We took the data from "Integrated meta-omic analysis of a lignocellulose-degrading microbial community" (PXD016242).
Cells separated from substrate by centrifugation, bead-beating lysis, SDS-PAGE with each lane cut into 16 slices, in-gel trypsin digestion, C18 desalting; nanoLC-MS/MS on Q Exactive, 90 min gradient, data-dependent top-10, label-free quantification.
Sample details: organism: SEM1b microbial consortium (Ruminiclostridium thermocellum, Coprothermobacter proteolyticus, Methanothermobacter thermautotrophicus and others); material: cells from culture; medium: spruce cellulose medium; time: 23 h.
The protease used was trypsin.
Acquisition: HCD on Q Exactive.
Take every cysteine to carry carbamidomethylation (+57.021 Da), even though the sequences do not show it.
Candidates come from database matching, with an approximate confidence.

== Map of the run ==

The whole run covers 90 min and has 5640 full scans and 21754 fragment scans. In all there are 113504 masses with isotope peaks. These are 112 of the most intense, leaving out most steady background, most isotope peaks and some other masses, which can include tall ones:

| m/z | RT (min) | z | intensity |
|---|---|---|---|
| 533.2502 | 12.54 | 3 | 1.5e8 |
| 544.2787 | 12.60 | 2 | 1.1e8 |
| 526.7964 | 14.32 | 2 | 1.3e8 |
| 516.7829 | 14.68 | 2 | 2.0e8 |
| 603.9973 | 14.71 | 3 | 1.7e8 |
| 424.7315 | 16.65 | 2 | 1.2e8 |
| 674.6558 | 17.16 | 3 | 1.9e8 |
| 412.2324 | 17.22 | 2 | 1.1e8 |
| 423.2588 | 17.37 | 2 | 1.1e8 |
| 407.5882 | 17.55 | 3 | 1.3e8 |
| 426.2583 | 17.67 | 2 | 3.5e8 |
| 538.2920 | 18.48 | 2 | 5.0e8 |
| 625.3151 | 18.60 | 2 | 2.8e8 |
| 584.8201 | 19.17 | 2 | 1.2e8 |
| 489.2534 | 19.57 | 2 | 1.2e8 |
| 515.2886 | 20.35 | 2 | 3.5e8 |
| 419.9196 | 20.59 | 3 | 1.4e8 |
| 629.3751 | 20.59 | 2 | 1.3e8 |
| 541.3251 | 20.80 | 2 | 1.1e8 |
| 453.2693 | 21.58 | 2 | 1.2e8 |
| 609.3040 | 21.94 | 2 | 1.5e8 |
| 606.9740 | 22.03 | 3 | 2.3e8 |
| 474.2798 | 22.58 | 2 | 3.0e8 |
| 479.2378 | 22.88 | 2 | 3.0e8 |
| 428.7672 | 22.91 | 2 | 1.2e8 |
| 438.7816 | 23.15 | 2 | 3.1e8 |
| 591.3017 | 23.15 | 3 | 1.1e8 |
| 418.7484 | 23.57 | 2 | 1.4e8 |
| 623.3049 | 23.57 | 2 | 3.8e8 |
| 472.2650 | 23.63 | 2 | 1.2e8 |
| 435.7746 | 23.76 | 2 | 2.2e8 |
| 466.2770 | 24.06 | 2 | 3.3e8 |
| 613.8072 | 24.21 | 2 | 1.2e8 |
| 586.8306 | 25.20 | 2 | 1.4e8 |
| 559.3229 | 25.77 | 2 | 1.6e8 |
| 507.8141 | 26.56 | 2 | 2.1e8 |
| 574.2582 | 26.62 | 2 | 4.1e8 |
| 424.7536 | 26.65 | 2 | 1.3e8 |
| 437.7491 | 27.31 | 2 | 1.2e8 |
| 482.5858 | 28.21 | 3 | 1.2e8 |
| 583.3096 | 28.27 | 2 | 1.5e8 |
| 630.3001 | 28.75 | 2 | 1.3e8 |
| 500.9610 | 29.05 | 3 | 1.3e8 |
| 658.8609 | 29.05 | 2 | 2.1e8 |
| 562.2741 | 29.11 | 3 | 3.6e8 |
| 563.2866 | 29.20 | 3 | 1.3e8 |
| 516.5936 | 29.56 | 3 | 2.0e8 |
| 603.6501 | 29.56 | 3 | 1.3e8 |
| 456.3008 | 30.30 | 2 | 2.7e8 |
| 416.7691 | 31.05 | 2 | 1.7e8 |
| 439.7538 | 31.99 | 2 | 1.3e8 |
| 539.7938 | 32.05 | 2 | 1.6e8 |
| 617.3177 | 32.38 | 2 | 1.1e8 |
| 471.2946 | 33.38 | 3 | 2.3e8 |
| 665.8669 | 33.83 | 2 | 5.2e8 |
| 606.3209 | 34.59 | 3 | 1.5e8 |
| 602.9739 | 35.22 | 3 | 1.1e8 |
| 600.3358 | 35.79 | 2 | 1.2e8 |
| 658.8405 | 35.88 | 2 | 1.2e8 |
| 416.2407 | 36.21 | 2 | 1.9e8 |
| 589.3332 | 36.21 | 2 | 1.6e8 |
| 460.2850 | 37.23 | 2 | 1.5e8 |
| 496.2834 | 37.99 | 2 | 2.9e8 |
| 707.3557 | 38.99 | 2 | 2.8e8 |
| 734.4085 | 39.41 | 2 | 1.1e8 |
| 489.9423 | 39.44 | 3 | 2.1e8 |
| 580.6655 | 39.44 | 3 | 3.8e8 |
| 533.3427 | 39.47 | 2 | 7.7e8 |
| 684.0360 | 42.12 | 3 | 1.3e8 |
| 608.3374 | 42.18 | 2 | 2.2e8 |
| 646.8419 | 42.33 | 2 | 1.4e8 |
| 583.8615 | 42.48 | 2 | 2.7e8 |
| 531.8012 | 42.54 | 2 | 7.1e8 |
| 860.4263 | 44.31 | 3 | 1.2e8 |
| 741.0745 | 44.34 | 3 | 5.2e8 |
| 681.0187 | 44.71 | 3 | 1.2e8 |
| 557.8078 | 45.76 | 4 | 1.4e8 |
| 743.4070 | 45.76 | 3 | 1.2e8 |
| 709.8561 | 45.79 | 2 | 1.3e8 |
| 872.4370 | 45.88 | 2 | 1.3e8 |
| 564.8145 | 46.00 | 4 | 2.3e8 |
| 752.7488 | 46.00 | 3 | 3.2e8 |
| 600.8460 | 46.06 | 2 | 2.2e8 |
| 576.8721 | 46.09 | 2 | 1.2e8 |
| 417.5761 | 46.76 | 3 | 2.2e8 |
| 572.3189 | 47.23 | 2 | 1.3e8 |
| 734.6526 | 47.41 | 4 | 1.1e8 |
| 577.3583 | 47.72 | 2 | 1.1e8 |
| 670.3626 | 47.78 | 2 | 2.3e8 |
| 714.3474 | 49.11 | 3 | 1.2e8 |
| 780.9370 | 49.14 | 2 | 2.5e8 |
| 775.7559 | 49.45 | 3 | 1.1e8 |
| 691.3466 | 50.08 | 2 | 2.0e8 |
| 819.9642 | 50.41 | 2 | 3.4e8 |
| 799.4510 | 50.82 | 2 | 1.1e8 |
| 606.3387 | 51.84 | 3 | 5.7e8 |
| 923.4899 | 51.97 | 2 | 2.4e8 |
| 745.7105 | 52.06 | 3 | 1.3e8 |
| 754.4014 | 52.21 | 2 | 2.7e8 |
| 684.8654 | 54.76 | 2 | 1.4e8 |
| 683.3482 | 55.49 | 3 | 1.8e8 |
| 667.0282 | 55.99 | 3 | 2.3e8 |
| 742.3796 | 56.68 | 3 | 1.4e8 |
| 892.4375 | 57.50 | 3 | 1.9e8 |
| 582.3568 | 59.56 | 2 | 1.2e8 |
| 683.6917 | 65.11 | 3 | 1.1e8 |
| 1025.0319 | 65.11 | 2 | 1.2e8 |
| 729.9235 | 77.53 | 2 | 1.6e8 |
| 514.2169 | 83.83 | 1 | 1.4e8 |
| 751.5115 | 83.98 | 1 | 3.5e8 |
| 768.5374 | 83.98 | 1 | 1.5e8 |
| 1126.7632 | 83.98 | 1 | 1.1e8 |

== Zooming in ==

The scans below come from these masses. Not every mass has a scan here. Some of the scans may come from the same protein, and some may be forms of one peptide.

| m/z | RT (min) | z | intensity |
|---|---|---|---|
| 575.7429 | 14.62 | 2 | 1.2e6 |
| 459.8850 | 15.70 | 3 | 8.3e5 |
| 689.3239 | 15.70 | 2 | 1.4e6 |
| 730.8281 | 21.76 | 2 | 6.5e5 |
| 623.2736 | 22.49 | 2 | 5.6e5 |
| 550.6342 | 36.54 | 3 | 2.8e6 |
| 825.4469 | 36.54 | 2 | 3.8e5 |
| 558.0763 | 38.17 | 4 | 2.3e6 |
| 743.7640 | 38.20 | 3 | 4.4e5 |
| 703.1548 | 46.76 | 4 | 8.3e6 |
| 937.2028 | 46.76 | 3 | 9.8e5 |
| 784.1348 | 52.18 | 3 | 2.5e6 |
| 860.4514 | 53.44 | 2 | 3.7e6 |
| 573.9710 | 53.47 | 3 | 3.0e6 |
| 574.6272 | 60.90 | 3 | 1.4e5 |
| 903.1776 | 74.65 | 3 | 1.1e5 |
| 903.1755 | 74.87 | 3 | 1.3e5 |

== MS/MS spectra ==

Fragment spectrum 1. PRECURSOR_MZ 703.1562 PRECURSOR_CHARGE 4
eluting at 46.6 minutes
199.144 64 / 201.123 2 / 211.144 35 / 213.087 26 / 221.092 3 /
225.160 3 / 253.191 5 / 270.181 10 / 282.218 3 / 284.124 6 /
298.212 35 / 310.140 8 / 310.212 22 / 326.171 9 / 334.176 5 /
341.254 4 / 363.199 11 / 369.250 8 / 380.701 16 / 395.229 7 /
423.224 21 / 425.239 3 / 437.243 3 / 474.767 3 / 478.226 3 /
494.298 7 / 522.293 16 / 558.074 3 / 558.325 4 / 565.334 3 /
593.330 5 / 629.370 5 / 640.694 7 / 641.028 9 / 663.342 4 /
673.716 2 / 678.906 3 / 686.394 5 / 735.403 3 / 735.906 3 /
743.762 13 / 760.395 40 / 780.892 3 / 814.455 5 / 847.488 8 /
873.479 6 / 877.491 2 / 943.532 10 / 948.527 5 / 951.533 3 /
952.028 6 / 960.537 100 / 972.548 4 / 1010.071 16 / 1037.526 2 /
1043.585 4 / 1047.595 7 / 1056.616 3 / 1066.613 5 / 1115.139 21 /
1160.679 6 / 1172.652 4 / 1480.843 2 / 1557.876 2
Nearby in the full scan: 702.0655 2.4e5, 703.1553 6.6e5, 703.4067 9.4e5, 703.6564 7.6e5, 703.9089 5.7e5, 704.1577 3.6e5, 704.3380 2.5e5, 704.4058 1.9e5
Peptide candidates:
* VVVAPDPLVPEGRPNLLAVLPGKDTSR [high]
Source protein: Succinyl-diaminopimelate desuccinylase (COPRO5265_0246, B5Y767, Coprothermobacter proteolyticus)
Peaks accounted for: 363.20 y3; 478.23 y4; 663.34 y6; 760.40 y7; 380.70 y7^2; 873.48 y8; 437.24 y8^2; 972.55 y9; 1043.59 y10; 522.29 y10^2; 1480.84 y14; 847.49 y16^2; 565.33 y16^3; 960.54 y18^2; 640.69 y18^3; 1010.07 y19^2; 673.72 y19^3; 1066.61 y20^2; 1115.14 y21^2; 743.76 y21^3; 1172.65 y22^2; 814.46 y23^3; 199.14 b2; 298.21 b3; 369.25 b4; 951.53 y18-18^2; 952.03 y18-17^2; 341.25 a4; 211.14 int(PL); 213.09 int(PD); 270.18 int(VVA); 284.12 int(APD); 310.14 int(PDP); 310.21 int(PLV); 326.17 int(DPL); 423.22 int(PDPL); 425.24 int(DPLV); 593.33 int(PLVPEG); 641.03 y18^3 13C

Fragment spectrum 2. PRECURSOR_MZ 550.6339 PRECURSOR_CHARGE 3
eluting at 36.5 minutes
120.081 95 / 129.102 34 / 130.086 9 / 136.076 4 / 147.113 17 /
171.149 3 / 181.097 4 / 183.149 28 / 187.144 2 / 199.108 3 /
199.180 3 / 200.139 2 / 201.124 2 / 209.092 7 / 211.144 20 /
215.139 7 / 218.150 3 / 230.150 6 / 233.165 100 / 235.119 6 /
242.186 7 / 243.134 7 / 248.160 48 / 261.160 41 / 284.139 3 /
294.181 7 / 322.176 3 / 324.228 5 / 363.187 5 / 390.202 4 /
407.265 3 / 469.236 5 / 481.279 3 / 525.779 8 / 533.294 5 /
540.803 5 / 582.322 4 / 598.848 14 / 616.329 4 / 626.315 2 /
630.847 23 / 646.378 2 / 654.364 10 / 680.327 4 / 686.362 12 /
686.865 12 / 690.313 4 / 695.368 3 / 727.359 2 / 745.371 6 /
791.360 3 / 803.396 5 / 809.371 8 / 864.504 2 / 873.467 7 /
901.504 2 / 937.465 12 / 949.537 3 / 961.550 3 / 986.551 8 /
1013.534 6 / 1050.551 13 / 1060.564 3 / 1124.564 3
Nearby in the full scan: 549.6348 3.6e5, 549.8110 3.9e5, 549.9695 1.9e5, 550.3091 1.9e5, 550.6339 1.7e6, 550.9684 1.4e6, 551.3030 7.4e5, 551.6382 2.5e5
Peptide candidates:
* FLEPILKEM(ox)GLDTK [high]
Source protein: Succinyl-diaminopimelate desuccinylase (COPRO5265_0246, B5Y767, Coprothermobacter proteolyticus)
Peaks accounted for: 147.11 y1; 248.16 y2; 363.19 y3; 533.29 y5; 680.33 y6; 809.37 y7; 937.47 y8; 469.24 y8^2; 1050.55 y9; 525.78 y9^2; 582.32 y10^2; 630.85 y11^2; 695.37 y12^2; 261.16 b2; 390.20 b3; 129.10 y1-18; 130.09 y1-17; 230.15 y2-18; 616.33 y6-64; 745.37 y7-64; 791.36 y7-18; 873.47 y8-64; 986.55 y9-64; 598.85 y11-64^2; 686.36 y12-18^2; 233.17 a2; 183.15 int(PI-28); 211.14 int(PI); 215.14 int(LE-28); 242.19 int(LK); 243.13 int(LE); 324.23 int(PIL); 120.08 F immonium; 686.87 y12-18^2 13C

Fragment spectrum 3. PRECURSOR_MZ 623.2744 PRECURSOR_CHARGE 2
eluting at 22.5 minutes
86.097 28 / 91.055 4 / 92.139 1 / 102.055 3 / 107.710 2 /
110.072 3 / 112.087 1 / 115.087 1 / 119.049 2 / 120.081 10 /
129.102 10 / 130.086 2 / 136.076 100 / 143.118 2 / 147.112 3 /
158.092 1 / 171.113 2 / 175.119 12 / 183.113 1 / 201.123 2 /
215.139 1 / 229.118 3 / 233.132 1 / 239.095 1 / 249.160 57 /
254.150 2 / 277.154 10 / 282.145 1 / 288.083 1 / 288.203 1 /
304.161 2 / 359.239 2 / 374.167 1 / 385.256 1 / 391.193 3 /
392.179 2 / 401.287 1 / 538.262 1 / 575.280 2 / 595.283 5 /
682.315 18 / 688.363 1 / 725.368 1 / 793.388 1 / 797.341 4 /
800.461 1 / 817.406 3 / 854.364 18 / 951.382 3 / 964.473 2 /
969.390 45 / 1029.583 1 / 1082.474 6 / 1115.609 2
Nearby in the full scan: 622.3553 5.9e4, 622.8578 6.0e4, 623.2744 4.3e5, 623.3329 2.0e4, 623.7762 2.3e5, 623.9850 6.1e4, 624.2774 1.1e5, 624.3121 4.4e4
Peptide candidates:
* YLDGDSGFSER [high]
Source protein: Radical SAM domain protein (Cthe_3076, A3DJZ3, Acetivibrio thermocellus)
Peaks accounted for: 175.12 y1; 304.16 y2; 391.19 y3; 538.26 y4; 595.28 y5; 682.32 y6; 797.34 y7; 854.36 y8; 969.39 y9; 1082.47 y10; 277.15 b2; 392.18 b3; 158.09 y1-17; 951.38 y9-18; 374.17 b3-18; 249.16 a2; 201.12 int(LD-28); 229.12 int(LD); 288.08 int(DGD); 86.10 L/I immonium; 102.06 E immonium; 112.09 R-17 immonium; 120.08 F immonium; 136.08 Y immonium

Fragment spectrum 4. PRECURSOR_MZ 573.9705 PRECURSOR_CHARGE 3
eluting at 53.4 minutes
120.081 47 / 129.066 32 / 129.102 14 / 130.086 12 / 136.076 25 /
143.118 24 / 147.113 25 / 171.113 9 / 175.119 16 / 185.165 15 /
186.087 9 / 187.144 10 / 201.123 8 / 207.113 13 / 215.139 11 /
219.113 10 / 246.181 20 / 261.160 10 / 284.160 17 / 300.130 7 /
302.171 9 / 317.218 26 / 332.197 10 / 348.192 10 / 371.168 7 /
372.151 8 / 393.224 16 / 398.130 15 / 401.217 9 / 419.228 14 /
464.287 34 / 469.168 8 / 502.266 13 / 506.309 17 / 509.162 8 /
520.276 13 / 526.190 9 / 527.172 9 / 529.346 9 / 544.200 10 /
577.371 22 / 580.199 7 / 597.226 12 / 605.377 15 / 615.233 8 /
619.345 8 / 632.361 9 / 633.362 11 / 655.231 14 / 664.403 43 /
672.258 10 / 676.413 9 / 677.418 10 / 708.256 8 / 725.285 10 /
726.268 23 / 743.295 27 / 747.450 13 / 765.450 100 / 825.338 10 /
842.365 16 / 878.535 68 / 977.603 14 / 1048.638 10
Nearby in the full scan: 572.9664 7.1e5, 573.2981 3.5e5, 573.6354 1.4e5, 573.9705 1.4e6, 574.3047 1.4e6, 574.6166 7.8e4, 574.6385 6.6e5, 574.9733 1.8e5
Peptide candidates:
* GAEDNGQAVITSLFAVK [high]
Source protein: Succinyl-diaminopimelate desuccinylase (COPRO5265_0246, B5Y767, Coprothermobacter proteolyticus)
Peaks accounted for: 147.11 y1; 246.18 y2; 317.22 y3; 464.29 y4; 577.37 y5; 664.40 y6; 765.45 y7; 878.54 y8; 977.60 y9; 1048.64 y10; 129.07 b2; 544.20 b6; 672.26 b7; 743.30 b8; 842.37 b9; 129.10 y1-18; 130.09 y1-17; 469.17 b5-18; 526.19 b6-18; 527.17 b6-17; 655.23 b7-17; 725.29 b8-18; 726.27 b8-17; 825.34 b9-17; 143.12 int(AV-28); 171.11 int(AV); 186.09 int(GQ); 187.14 int(IT-28); 201.12 int(SL); 215.14 int(IT); 219.11 int(FA); 261.16 int(LF); 284.16 int(ITS-18); 300.13 int(NGQ); 302.17 int(ITS); 332.20 int(LFA); 348.19 int(SLF); 371.17 int(NGQA); 419.23 int(SLFA); 120.08 F immonium
Likely also present: AYGQSSVFEAAVIFAR (3+), giving 175.12 y1; 393.22 y3; 506.31 y4; 605.38 y5; 676.41 y6; 747.45 y7

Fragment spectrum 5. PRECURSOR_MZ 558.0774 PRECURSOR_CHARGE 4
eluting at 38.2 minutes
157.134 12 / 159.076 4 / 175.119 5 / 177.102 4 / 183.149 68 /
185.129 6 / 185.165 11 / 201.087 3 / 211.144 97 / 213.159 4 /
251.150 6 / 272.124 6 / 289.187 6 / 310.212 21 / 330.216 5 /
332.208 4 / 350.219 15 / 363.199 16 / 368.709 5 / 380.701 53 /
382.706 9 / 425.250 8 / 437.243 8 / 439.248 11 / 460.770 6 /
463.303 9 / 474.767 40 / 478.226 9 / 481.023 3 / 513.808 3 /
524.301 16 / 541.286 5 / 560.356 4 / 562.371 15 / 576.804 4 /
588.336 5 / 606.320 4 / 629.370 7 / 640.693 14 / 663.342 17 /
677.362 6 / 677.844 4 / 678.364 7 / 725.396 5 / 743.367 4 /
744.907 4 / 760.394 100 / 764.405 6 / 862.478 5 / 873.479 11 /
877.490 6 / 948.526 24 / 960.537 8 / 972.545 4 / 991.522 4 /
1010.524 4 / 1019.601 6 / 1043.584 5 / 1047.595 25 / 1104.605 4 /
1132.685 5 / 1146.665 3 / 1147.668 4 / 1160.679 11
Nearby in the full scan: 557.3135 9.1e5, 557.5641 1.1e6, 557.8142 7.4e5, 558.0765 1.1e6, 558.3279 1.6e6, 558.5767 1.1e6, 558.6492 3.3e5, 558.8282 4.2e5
Against scan 1, this peptide measures about 580.32 Da lighter. Shared peaks include scan 1's y6, y7, y7^2, y8, y8^2, y9, y10 and y18^3.
Peptide candidates:
* PLVPEGRPNLLAVLPGKDTSR [high]
Source protein: Succinyl-diaminopimelate desuccinylase (COPRO5265_0246, B5Y767, Coprothermobacter proteolyticus)
Peaks accounted for: 175.12 y1; 363.20 y3; 478.23 y4; 606.32 y5; 663.34 y6; 760.39 y7; 380.70 y7^2; 873.48 y8; 437.24 y8^2; 972.55 y9; 1043.58 y10; 640.69 y18^3; 211.14 b2; 310.21 b3; 629.37 b12^2; 743.37 y7-17; 183.15 a2; 157.13 int(LA-28); 185.13 int(LA); 185.17 int(LV-28); 213.16 int(LV)

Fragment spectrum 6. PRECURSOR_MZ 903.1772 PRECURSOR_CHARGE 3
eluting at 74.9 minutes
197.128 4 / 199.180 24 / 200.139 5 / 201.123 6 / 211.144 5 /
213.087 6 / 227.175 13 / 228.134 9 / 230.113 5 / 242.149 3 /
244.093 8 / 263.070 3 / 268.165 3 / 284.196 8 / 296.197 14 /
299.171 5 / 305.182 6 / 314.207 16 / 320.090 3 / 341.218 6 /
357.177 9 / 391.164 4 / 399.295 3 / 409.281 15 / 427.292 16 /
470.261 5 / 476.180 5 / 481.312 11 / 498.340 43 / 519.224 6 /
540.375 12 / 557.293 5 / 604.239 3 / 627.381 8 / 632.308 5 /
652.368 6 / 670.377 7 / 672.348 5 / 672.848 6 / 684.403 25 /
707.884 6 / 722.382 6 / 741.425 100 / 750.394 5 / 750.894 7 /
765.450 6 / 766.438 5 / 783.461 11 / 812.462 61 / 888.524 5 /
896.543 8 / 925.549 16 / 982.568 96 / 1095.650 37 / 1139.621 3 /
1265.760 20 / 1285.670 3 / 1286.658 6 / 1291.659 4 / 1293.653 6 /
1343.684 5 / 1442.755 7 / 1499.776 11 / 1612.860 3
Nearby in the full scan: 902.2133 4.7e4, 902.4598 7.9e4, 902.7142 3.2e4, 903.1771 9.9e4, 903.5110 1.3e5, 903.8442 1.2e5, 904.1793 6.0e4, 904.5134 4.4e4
Peptide candidates:
* LISLINEIQDM(ox)GVGIIGLAGGEPLLR [high]
Source protein: Radical SAM domain protein (Cthe_3076, A3DJZ3, Acetivibrio thermocellus)
Peaks accounted for: 498.34 y4; 627.38 y5; 684.40 y6; 741.43 y7; 812.46 y8; 925.55 y9; 982.57 y10; 1095.65 y11; 1265.76 y13; 227.18 b2; 314.21 b3; 427.29 b4; 540.38 b5; 783.46 b7; 896.54 b8; 1139.62 b10; 1286.66 b11; 1343.68 b12; 1442.76 b13; 1499.78 b14; 1612.86 b15; 481.31 y4-17; 296.20 b3-18; 409.28 b4-18; 765.45 b7-18; 766.44 b7-17; 199.18 a2; 399.30 a4; 200.14 int(IN-28); 201.12 int(IS); 211.14 int(PL); 228.13 int(IN); 242.15 int(IQ); 244.09 int(NE); 263.07 int(DM(ox)); 284.20 int(GII); 299.17 int(GLAG); 320.09 int(DM(ox)G); 341.22 int(LIN); 357.18 int(INE); 470.26 int(LINE)

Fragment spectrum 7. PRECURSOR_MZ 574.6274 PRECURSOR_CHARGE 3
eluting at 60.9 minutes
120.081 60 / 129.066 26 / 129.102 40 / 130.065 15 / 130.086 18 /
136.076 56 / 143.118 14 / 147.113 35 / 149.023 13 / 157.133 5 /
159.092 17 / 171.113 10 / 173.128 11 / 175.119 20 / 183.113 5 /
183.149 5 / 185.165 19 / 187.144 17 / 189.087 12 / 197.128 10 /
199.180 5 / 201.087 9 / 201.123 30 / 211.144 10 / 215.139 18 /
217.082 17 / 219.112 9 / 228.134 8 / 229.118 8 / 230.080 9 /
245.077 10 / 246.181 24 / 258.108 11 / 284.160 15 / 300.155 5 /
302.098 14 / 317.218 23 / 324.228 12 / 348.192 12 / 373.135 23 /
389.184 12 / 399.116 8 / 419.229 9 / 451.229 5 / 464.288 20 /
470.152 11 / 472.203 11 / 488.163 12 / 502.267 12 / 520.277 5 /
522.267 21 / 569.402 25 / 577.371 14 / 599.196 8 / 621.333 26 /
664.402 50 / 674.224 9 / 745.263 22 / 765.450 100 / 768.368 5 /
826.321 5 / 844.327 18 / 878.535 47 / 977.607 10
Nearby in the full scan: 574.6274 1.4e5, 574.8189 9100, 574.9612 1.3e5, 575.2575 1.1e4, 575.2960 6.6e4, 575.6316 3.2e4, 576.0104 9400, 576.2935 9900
Compared with scan 4, this peptide measures about 1.97 Da heavier. Shared peaks include that scan's y2, y3, y4, y5, y6, y7, y8 and y9. Shifted by that mass: scan 4's b7 to 674.22, b8 to 745.26, b9 to 844.33.
Peptide candidates:
* GAEDN(deam)GQ(deam)AVITSLFAVK [high]
Source protein: Succinyl-diaminopimelate desuccinylase (COPRO5265_0246, B5Y767, Coprothermobacter proteolyticus)
Peaks accounted for: 147.11 y1; 246.18 y2; 317.22 y3; 464.29 y4; 577.37 y5; 664.40 y6; 765.45 y7; 878.54 y8; 977.61 y9; 129.07 b2; 258.11 b3; 373.14 b4; 488.16 b5; 674.22 b7; 745.26 b8; 844.33 b9; 129.10 y1-18; 130.09 y1-17; 470.15 b5-18; 826.32 b9-18; 143.12 int(AV-28); 171.11 int(AV); 173.13 int(SL-28); 183.11 int(SL-18); 187.14 int(IT-28); 189.09 int(TS); 197.13 int(IT-18); 201.09 int(AE); 201.12 int(SL); 215.14 int(IT); 217.08 int(ED-28); 219.11 int(FA); 245.08 int(ED); 300.16 int(Q(deam)AV); 302.10 int(N(deam)GQ(deam)); 348.19 int(SLF); 419.23 int(SLFA); 120.08 F immonium

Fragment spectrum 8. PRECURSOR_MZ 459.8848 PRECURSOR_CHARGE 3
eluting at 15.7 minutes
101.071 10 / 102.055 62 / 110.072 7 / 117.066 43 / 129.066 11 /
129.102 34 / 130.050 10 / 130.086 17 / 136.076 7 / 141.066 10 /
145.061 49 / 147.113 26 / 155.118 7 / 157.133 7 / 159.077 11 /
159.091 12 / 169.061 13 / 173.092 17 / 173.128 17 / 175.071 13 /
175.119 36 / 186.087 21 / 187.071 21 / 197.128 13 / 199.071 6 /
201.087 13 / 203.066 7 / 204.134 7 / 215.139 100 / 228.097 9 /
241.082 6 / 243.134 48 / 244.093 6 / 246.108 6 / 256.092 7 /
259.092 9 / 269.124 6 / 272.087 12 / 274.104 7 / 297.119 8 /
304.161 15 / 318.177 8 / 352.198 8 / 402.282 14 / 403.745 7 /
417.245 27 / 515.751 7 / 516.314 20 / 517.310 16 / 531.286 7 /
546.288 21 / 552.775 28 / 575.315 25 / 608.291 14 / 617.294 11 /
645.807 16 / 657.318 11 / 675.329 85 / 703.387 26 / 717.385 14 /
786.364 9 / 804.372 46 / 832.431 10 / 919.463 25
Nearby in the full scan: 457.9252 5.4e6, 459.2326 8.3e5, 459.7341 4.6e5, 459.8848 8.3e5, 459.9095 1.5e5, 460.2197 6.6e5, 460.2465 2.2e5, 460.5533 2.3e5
Peptide candidates:
* SGEGQSEWDRVK [high]
Source protein: Succinyl-diaminopimelate desuccinylase (COPRO5265_0246, B5Y767, Coprothermobacter proteolyticus)
Peaks accounted for: 147.11 y1; 402.28 y3; 517.31 y4; 703.39 y5; 352.20 y5^2; 832.43 y6; 919.46 y7; 552.78 y9^2; 617.29 y10^2; 645.81 y11^2; 145.06 b2; 274.10 b3; 129.10 y1-18; 130.09 y1-17; 515.75 y8-17^2; 608.29 y10-18^2; 256.09 b3-18; 117.07 a2; 246.11 a3; 244.09 int(GEG); 101.07 Q immonium; 102.06 E immonium; 159.09 W immonium

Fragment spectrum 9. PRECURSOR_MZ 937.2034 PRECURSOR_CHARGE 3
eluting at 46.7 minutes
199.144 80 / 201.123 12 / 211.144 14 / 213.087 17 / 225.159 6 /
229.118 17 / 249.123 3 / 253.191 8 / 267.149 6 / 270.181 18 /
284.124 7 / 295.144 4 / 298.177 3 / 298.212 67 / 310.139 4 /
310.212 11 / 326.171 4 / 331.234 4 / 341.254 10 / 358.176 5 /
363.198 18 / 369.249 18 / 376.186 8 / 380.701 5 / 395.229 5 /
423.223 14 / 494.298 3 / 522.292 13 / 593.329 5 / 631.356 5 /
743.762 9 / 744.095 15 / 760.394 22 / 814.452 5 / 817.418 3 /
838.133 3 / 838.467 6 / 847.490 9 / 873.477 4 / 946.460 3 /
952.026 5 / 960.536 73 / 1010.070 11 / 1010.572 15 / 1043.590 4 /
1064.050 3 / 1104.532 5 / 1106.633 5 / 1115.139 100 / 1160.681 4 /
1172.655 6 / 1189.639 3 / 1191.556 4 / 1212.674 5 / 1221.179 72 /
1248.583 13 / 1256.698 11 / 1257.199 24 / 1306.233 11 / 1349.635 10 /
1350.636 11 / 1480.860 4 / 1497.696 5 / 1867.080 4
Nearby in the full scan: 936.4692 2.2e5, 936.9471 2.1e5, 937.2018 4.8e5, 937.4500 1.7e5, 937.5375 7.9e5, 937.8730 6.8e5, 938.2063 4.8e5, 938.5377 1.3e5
Same neutral mass as scan 1, at another charge and at about the same time. Recurring here: scan 1's y10, y10^2, y14, y16^2, y18^2, y19^2, y21^2 and y22^2.
Peptide candidates:
* VVVAPDPLVPEGRPNLLAVLPGKDTSR [high]
Source protein: Succinyl-diaminopimelate desuccinylase (COPRO5265_0246, B5Y767, Coprothermobacter proteolyticus)
Peaks accounted for: 363.20 y3; 760.39 y7; 380.70 y7^2; 873.48 y8; 1043.59 y10; 522.29 y10^2; 1480.86 y14; 847.49 y16^2; 960.54 y18^2; 1010.07 y19^2; 1115.14 y21^2; 1172.66 y22^2; 1221.18 y23^2; 1256.70 y24^2; 838.13 y24^3; 1306.23 y25^2; 199.14 b2; 298.21 b3; 369.25 b4; 952.03 y18-17^2; 1106.63 y21-17^2; 1212.67 y23-17^2; 341.25 a4; 211.14 int(PL); 213.09 int(PD); 270.18 int(VVA); 284.12 int(APD); 310.14 int(PDP); 310.21 int(PLV); 326.17 int(DPL); 423.22 int(PDPL); 593.33 int(PLVPEG); 838.47 y24^3 13C; 1010.57 y19^2 13C; 1257.20 y24^2 13C
Likely also present: EVFFTGSGTEADNWAIK (2+), giving 229.12 b2; 331.23 y3; 376.19 b3; 631.36 y5; 817.42 y7; 946.46 y8; 1104.53 y10; 1191.56 y11; 1248.58 y12; 1349.64 y13

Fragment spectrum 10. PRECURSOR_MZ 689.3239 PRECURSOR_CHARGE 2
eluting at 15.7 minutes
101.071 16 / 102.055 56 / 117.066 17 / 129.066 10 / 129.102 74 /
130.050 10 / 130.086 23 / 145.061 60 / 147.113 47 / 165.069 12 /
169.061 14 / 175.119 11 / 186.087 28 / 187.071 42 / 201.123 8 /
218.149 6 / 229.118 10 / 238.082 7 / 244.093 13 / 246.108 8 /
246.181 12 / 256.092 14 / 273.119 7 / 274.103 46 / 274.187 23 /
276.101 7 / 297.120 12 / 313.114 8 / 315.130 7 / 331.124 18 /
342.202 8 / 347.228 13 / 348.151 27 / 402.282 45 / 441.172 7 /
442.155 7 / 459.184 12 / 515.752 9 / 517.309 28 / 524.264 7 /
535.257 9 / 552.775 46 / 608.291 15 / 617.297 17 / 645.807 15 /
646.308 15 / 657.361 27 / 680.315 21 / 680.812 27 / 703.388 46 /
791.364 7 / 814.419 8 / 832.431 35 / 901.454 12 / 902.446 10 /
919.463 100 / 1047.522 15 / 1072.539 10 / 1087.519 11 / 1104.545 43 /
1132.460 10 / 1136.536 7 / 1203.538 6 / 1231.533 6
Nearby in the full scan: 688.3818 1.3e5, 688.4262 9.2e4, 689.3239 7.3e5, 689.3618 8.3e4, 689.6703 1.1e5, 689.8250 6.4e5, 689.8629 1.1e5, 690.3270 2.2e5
The same neutral mass as scan 8, in a different charge state and at about the same time. Shared peaks include scan 8's y3, y4, y5, y6, y7, y9^2, y10^2 and y11^2.
Peptide candidates:
* SGEGQSEWDRVK [high]
Source protein: Succinyl-diaminopimelate desuccinylase (COPRO5265_0246, B5Y767, Coprothermobacter proteolyticus)
Peaks accounted for: 147.11 y1; 246.18 y2; 402.28 y3; 517.31 y4; 703.39 y5; 832.43 y6; 919.46 y7; 1047.52 y8; 524.26 y8^2; 1104.55 y9; 552.78 y9^2; 617.30 y10^2; 645.81 y11^2; 145.06 b2; 274.10 b3; 331.12 b4; 459.18 b5; 1132.46 b10; 1231.53 b11; 129.10 y1-18; 130.09 y1-17; 814.42 y6-18; 901.45 y7-18; 515.75 y8-17^2; 1087.52 y9-17; 608.29 y10-18^2; 256.09 b3-18; 313.11 b4-18; 441.17 b5-18; 442.16 b5-17; 117.07 a2; 246.11 a3; 1203.54 a11; 680.32 prec-18^2; 680.81 prec-17^2; 169.06 int(GE-18); 186.09 int(GQ); 187.07 int(GE); 244.09 int(GEG); 273.12 int(GQS); 297.12 int(EGQ-18); 315.13 int(EGQ); 101.07 Q immonium; 102.06 E immonium; 646.31 y11^2 13C

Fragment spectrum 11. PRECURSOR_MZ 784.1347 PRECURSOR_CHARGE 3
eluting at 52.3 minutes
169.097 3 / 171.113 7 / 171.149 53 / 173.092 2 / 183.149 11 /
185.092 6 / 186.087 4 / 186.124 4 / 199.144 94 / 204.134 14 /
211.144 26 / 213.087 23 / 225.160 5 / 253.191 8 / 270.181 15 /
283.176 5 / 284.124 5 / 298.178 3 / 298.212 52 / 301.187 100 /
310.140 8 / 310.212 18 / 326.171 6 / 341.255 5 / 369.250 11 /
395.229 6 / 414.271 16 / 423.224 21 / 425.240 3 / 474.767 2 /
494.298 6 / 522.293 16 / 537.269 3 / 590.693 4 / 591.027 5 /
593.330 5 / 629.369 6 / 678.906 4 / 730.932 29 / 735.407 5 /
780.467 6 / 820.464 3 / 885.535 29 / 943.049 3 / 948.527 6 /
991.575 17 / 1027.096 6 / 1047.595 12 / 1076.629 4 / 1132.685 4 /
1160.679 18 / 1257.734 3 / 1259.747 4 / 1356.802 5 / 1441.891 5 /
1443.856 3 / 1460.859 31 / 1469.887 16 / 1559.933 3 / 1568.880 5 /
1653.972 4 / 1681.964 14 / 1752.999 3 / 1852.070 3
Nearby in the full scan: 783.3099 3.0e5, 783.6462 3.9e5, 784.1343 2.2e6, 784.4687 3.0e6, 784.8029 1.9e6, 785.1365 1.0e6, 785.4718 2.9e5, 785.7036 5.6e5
Relative to scan 9, the neutral mass is about 459.21 Da lighter. The peaks in common include that scan's b2, b3 and b4. Moved by the same mass, divided by the ion's charge: that scan's y7 to 301.19 (y3 here), y8 to 414.27 (y4 here), y18^2 to 730.93 (y14^2 here), y19^2 to 780.47 (y15^2 here), y21^2 to 885.54 (y17^2 here).
Peptide candidates:
* VVVAPDPLVPEGRPNLLAVLPGK [fairly high]
Source protein: Succinyl-diaminopimelate desuccinylase (COPRO5265_0246, B5Y767, Coprothermobacter proteolyticus)
Peaks accounted for: 204.13 y2; 301.19 y3; 414.27 y4; 1460.86 y14; 730.93 y14^2; 1559.93 y15; 780.47 y15^2; 885.54 y17^2; 943.05 y18^2; 991.58 y19^2; 1027.10 y20^2; 1076.63 y21^2; 199.14 b2; 298.21 b3; 369.25 b4; 186.12 y2-18; 283.18 y3-18; 171.15 a2; 341.26 a4; 169.10 int(AP); 171.11 int(VA); 183.15 int(PL-28); 185.09 int(PD-28); 211.14 int(PL); 213.09 int(PD); 270.18 int(VVA); 284.12 int(APD); 310.14 int(PDP); 310.21 int(PLV); 326.17 int(DPL); 423.22 int(PDPL); 425.24 int(DPLV); 522.29 int(PDPLV); 593.33 int(PLVPEG)

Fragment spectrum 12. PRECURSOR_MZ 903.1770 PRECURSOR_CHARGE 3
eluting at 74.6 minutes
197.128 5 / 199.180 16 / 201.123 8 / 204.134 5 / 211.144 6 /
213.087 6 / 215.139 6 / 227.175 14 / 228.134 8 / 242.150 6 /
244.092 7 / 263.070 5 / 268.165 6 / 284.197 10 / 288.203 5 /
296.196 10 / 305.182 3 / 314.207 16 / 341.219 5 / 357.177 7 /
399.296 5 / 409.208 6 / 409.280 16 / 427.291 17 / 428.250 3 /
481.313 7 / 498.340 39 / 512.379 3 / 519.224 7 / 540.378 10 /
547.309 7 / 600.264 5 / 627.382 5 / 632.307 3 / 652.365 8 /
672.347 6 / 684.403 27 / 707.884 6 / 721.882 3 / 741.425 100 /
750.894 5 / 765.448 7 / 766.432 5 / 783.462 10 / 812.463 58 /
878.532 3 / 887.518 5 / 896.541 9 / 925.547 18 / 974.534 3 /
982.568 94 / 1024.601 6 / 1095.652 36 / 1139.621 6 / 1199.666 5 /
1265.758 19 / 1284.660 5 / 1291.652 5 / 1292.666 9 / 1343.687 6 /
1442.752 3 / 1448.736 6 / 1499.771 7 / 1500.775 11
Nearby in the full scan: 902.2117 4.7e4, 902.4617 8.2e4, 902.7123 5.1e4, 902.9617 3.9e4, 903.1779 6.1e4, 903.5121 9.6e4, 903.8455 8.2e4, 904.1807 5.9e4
The same precursor as scan 6 and at about the same time. Recurring here: scan 6's y5, y6, y7, y8, y9, y10, y11 and y13.
Peptide candidates:
* LISLINEIQDM(ox)GVGIIGLAGGEPLLR [high]
Source protein: Radical SAM domain protein (Cthe_3076, A3DJZ3, Acetivibrio thermocellus)
Peaks accounted for: 288.20 y2; 498.34 y4; 627.38 y5; 684.40 y6; 741.43 y7; 812.46 y8; 925.55 y9; 982.57 y10; 1095.65 y11; 1265.76 y13; 227.18 b2; 314.21 b3; 427.29 b4; 540.38 b5; 783.46 b7; 896.54 b8; 1024.60 b9; 1139.62 b10; 1343.69 b12; 1442.75 b13; 1499.77 b14; 481.31 y4-17; 296.20 b3-18; 409.28 b4-18; 765.45 b7-18; 766.43 b7-17; 878.53 b8-18; 199.18 a2; 399.30 a4; 512.38 a5; 201.12 int(IS); 211.14 int(PL); 228.13 int(IN); 242.15 int(IQ); 244.09 int(NE); 263.07 int(DM(ox)); 284.20 int(GII); 341.22 int(LIN); 357.18 int(INE); 428.25 int(SLIN); 1500.78 b14 13C

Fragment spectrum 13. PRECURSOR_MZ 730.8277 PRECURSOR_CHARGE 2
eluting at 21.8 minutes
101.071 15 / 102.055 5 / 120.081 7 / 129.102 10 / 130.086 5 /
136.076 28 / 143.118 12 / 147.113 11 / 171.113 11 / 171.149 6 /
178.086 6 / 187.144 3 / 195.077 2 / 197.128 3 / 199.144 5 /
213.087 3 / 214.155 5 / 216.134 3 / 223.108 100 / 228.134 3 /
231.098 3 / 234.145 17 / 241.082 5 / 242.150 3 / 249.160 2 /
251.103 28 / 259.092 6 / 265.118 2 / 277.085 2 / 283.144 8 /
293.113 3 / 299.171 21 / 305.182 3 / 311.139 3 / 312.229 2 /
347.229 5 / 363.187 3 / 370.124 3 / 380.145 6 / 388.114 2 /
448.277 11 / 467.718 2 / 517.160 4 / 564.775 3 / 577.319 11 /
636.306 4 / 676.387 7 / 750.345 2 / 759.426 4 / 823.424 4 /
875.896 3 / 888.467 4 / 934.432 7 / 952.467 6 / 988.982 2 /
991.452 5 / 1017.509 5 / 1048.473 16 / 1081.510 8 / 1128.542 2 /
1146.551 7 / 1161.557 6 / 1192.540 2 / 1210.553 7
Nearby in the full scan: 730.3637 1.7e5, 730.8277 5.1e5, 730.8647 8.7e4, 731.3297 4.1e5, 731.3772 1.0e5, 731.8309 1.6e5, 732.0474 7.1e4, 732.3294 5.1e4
Peptide candidates:
* SYEQ(deam)EM(ox)VETLSK [high]
Source protein: Succinyl-diaminopimelate desuccinylase (COPRO5265_0246, B5Y767, Coprothermobacter proteolyticus)
Peaks accounted for: 147.11 y1; 234.15 y2; 347.23 y3; 448.28 y4; 577.32 y5; 676.39 y6; 823.42 y7; 952.47 y8; 1081.51 y9; 1210.55 y10; 251.10 b2; 380.15 b3; 129.10 y1-18; 130.09 y1-17; 216.13 y2-18; 759.43 y7-64; 888.47 y8-64; 1017.51 y9-64; 1146.55 y10-64; 1192.54 y10-18; 223.11 a2; 213.09 int(ET-18); 231.10 int(ET); 241.08 int(EQ(deam)-18); 259.09 int(EQ(deam)); 265.12 int(YE-28); 277.09 int(EM(ox)); 293.11 int(YE); 102.06 E immonium; 136.08 Y immonium

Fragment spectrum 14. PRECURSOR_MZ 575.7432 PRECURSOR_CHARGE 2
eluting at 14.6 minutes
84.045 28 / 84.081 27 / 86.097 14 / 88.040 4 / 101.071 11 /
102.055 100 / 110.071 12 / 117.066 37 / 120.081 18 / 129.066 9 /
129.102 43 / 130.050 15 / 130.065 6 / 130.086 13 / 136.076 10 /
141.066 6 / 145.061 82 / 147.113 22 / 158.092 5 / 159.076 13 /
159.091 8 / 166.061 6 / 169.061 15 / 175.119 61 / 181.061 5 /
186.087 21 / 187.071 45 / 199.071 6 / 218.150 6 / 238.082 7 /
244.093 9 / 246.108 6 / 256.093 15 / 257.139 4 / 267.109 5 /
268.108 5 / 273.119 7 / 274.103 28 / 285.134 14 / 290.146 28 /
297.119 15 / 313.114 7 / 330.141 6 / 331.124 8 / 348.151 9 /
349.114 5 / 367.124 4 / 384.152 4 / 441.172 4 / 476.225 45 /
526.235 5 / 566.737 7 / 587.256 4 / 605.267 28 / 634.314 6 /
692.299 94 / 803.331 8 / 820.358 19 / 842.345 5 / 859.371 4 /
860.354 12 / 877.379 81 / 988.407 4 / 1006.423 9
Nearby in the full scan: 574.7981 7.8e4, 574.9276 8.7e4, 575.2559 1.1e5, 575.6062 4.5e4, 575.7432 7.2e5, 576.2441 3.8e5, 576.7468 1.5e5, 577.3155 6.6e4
Against scan 8, the neutral mass is about 227.16 Da lighter. Shared peaks include scan 8's b2 and b3. Moved by the same mass: scan 8's y3 to 175.12 (y1 here), y4 to 290.15 (y2 here), y5 to 476.23 (y3 here), y6 to 605.27 (y4 here), y7 to 692.30 (y5 here).
Peptide candidates:
* SGEGQSEWDR [high]
Source protein: Succinyl-diaminopimelate desuccinylase (COPRO5265_0246, B5Y767, Coprothermobacter proteolyticus)
Peaks accounted for: 175.12 y1; 290.15 y2; 476.23 y3; 605.27 y4; 692.30 y5; 820.36 y6; 877.38 y7; 1006.42 y8; 145.06 b2; 274.10 b3; 331.12 b4; 158.09 y1-17; 273.12 y2-17; 587.26 y4-18; 803.33 y6-17; 859.37 y7-18; 860.35 y7-17; 988.41 y8-18; 256.09 b3-18; 313.11 b4-18; 441.17 b5-18; 117.07 a2; 246.11 a3; 566.74 prec-18^2; 159.08 int(GE-28); 169.06 int(GE-18); 186.09 int(GQ); 187.07 int(GE); 244.09 int(GEG); 84.05 E-18 immonium; 88.04 D immonium; 101.07 Q immonium; 102.06 E immonium; 159.09 W immonium

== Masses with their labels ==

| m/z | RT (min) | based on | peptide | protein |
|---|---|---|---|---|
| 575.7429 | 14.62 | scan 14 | SGEGQSEWDR | Succinyl-diaminopimelate desuccinylase (B5Y767) |
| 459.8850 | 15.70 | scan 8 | SGEGQSEWDRVK | Succinyl-diaminopimelate desuccinylase (B5Y767) |
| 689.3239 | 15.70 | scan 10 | SGEGQSEWDRVK | Succinyl-diaminopimelate desuccinylase (B5Y767) |
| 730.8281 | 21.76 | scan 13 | SYEQ(deam)EM(ox)VETLSK | Succinyl-diaminopimelate desuccinylase (B5Y767) |
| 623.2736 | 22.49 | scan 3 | YLDGDSGFSER | Radical SAM domain protein (A3DJZ3) |
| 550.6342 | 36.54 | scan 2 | FLEPILKEM(ox)GLDTK | Succinyl-diaminopimelate desuccinylase (B5Y767) |
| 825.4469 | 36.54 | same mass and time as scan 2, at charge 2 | FLEPILKEM(ox)GLDTK | Succinyl-diaminopimelate desuccinylase (B5Y767) |
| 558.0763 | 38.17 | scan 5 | PLVPEGRPNLLAVLPGKDTSR | Succinyl-diaminopimelate desuccinylase (B5Y767) |
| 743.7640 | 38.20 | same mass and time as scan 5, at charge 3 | PLVPEGRPNLLAVLPGKDTSR | Succinyl-diaminopimelate desuccinylase (B5Y767) |
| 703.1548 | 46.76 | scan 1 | VVVAPDPLVPEGRPNLLAVLPGKDTSR | Succinyl-diaminopimelate desuccinylase (B5Y767) |
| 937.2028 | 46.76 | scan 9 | VVVAPDPLVPEGRPNLLAVLPGKDTSR | Succinyl-diaminopimelate desuccinylase (B5Y767) |
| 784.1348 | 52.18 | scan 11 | VVVAPDPLVPEGRPNLLAVLPGK | Succinyl-diaminopimelate desuccinylase (B5Y767) |
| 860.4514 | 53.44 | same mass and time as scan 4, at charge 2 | GAEDNGQAVITSLFAVK | Succinyl-diaminopimelate desuccinylase (B5Y767) |
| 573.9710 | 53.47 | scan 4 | GAEDNGQAVITSLFAVK | Succinyl-diaminopimelate desuccinylase (B5Y767) |
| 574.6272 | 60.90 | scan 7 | GAEDN(deam)GQ(deam)AVITSLFAVK | Succinyl-diaminopimelate desuccinylase (B5Y767) |
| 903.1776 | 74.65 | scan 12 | LISLINEIQDM(ox)GVGIIGLAGGEPLLR | Radical SAM domain protein (A3DJZ3) |
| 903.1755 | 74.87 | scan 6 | LISLINEIQDM(ox)GVGIIGLAGGEPLLR | Radical SAM domain protein (A3DJZ3) |

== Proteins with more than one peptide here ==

- Scans 1, 2, 4, 5, 7, 8, 9, 10, 11, 13 and 14: 8 peptides of Succinyl-diaminopimelate desuccinylase (COPRO5265_0246, B5Y767, Coprothermobacter proteolyticus). These scans cover residues 10-21, 32-84 and 121-137 of its 406 residues.
- Scans 3, 6 and 12: 2 peptides of Radical SAM domain protein (Cthe_3076, A3DJZ3, Acetivibrio thermocellus). These scans cover residues 118-128 and 138-163 of its 430 residues.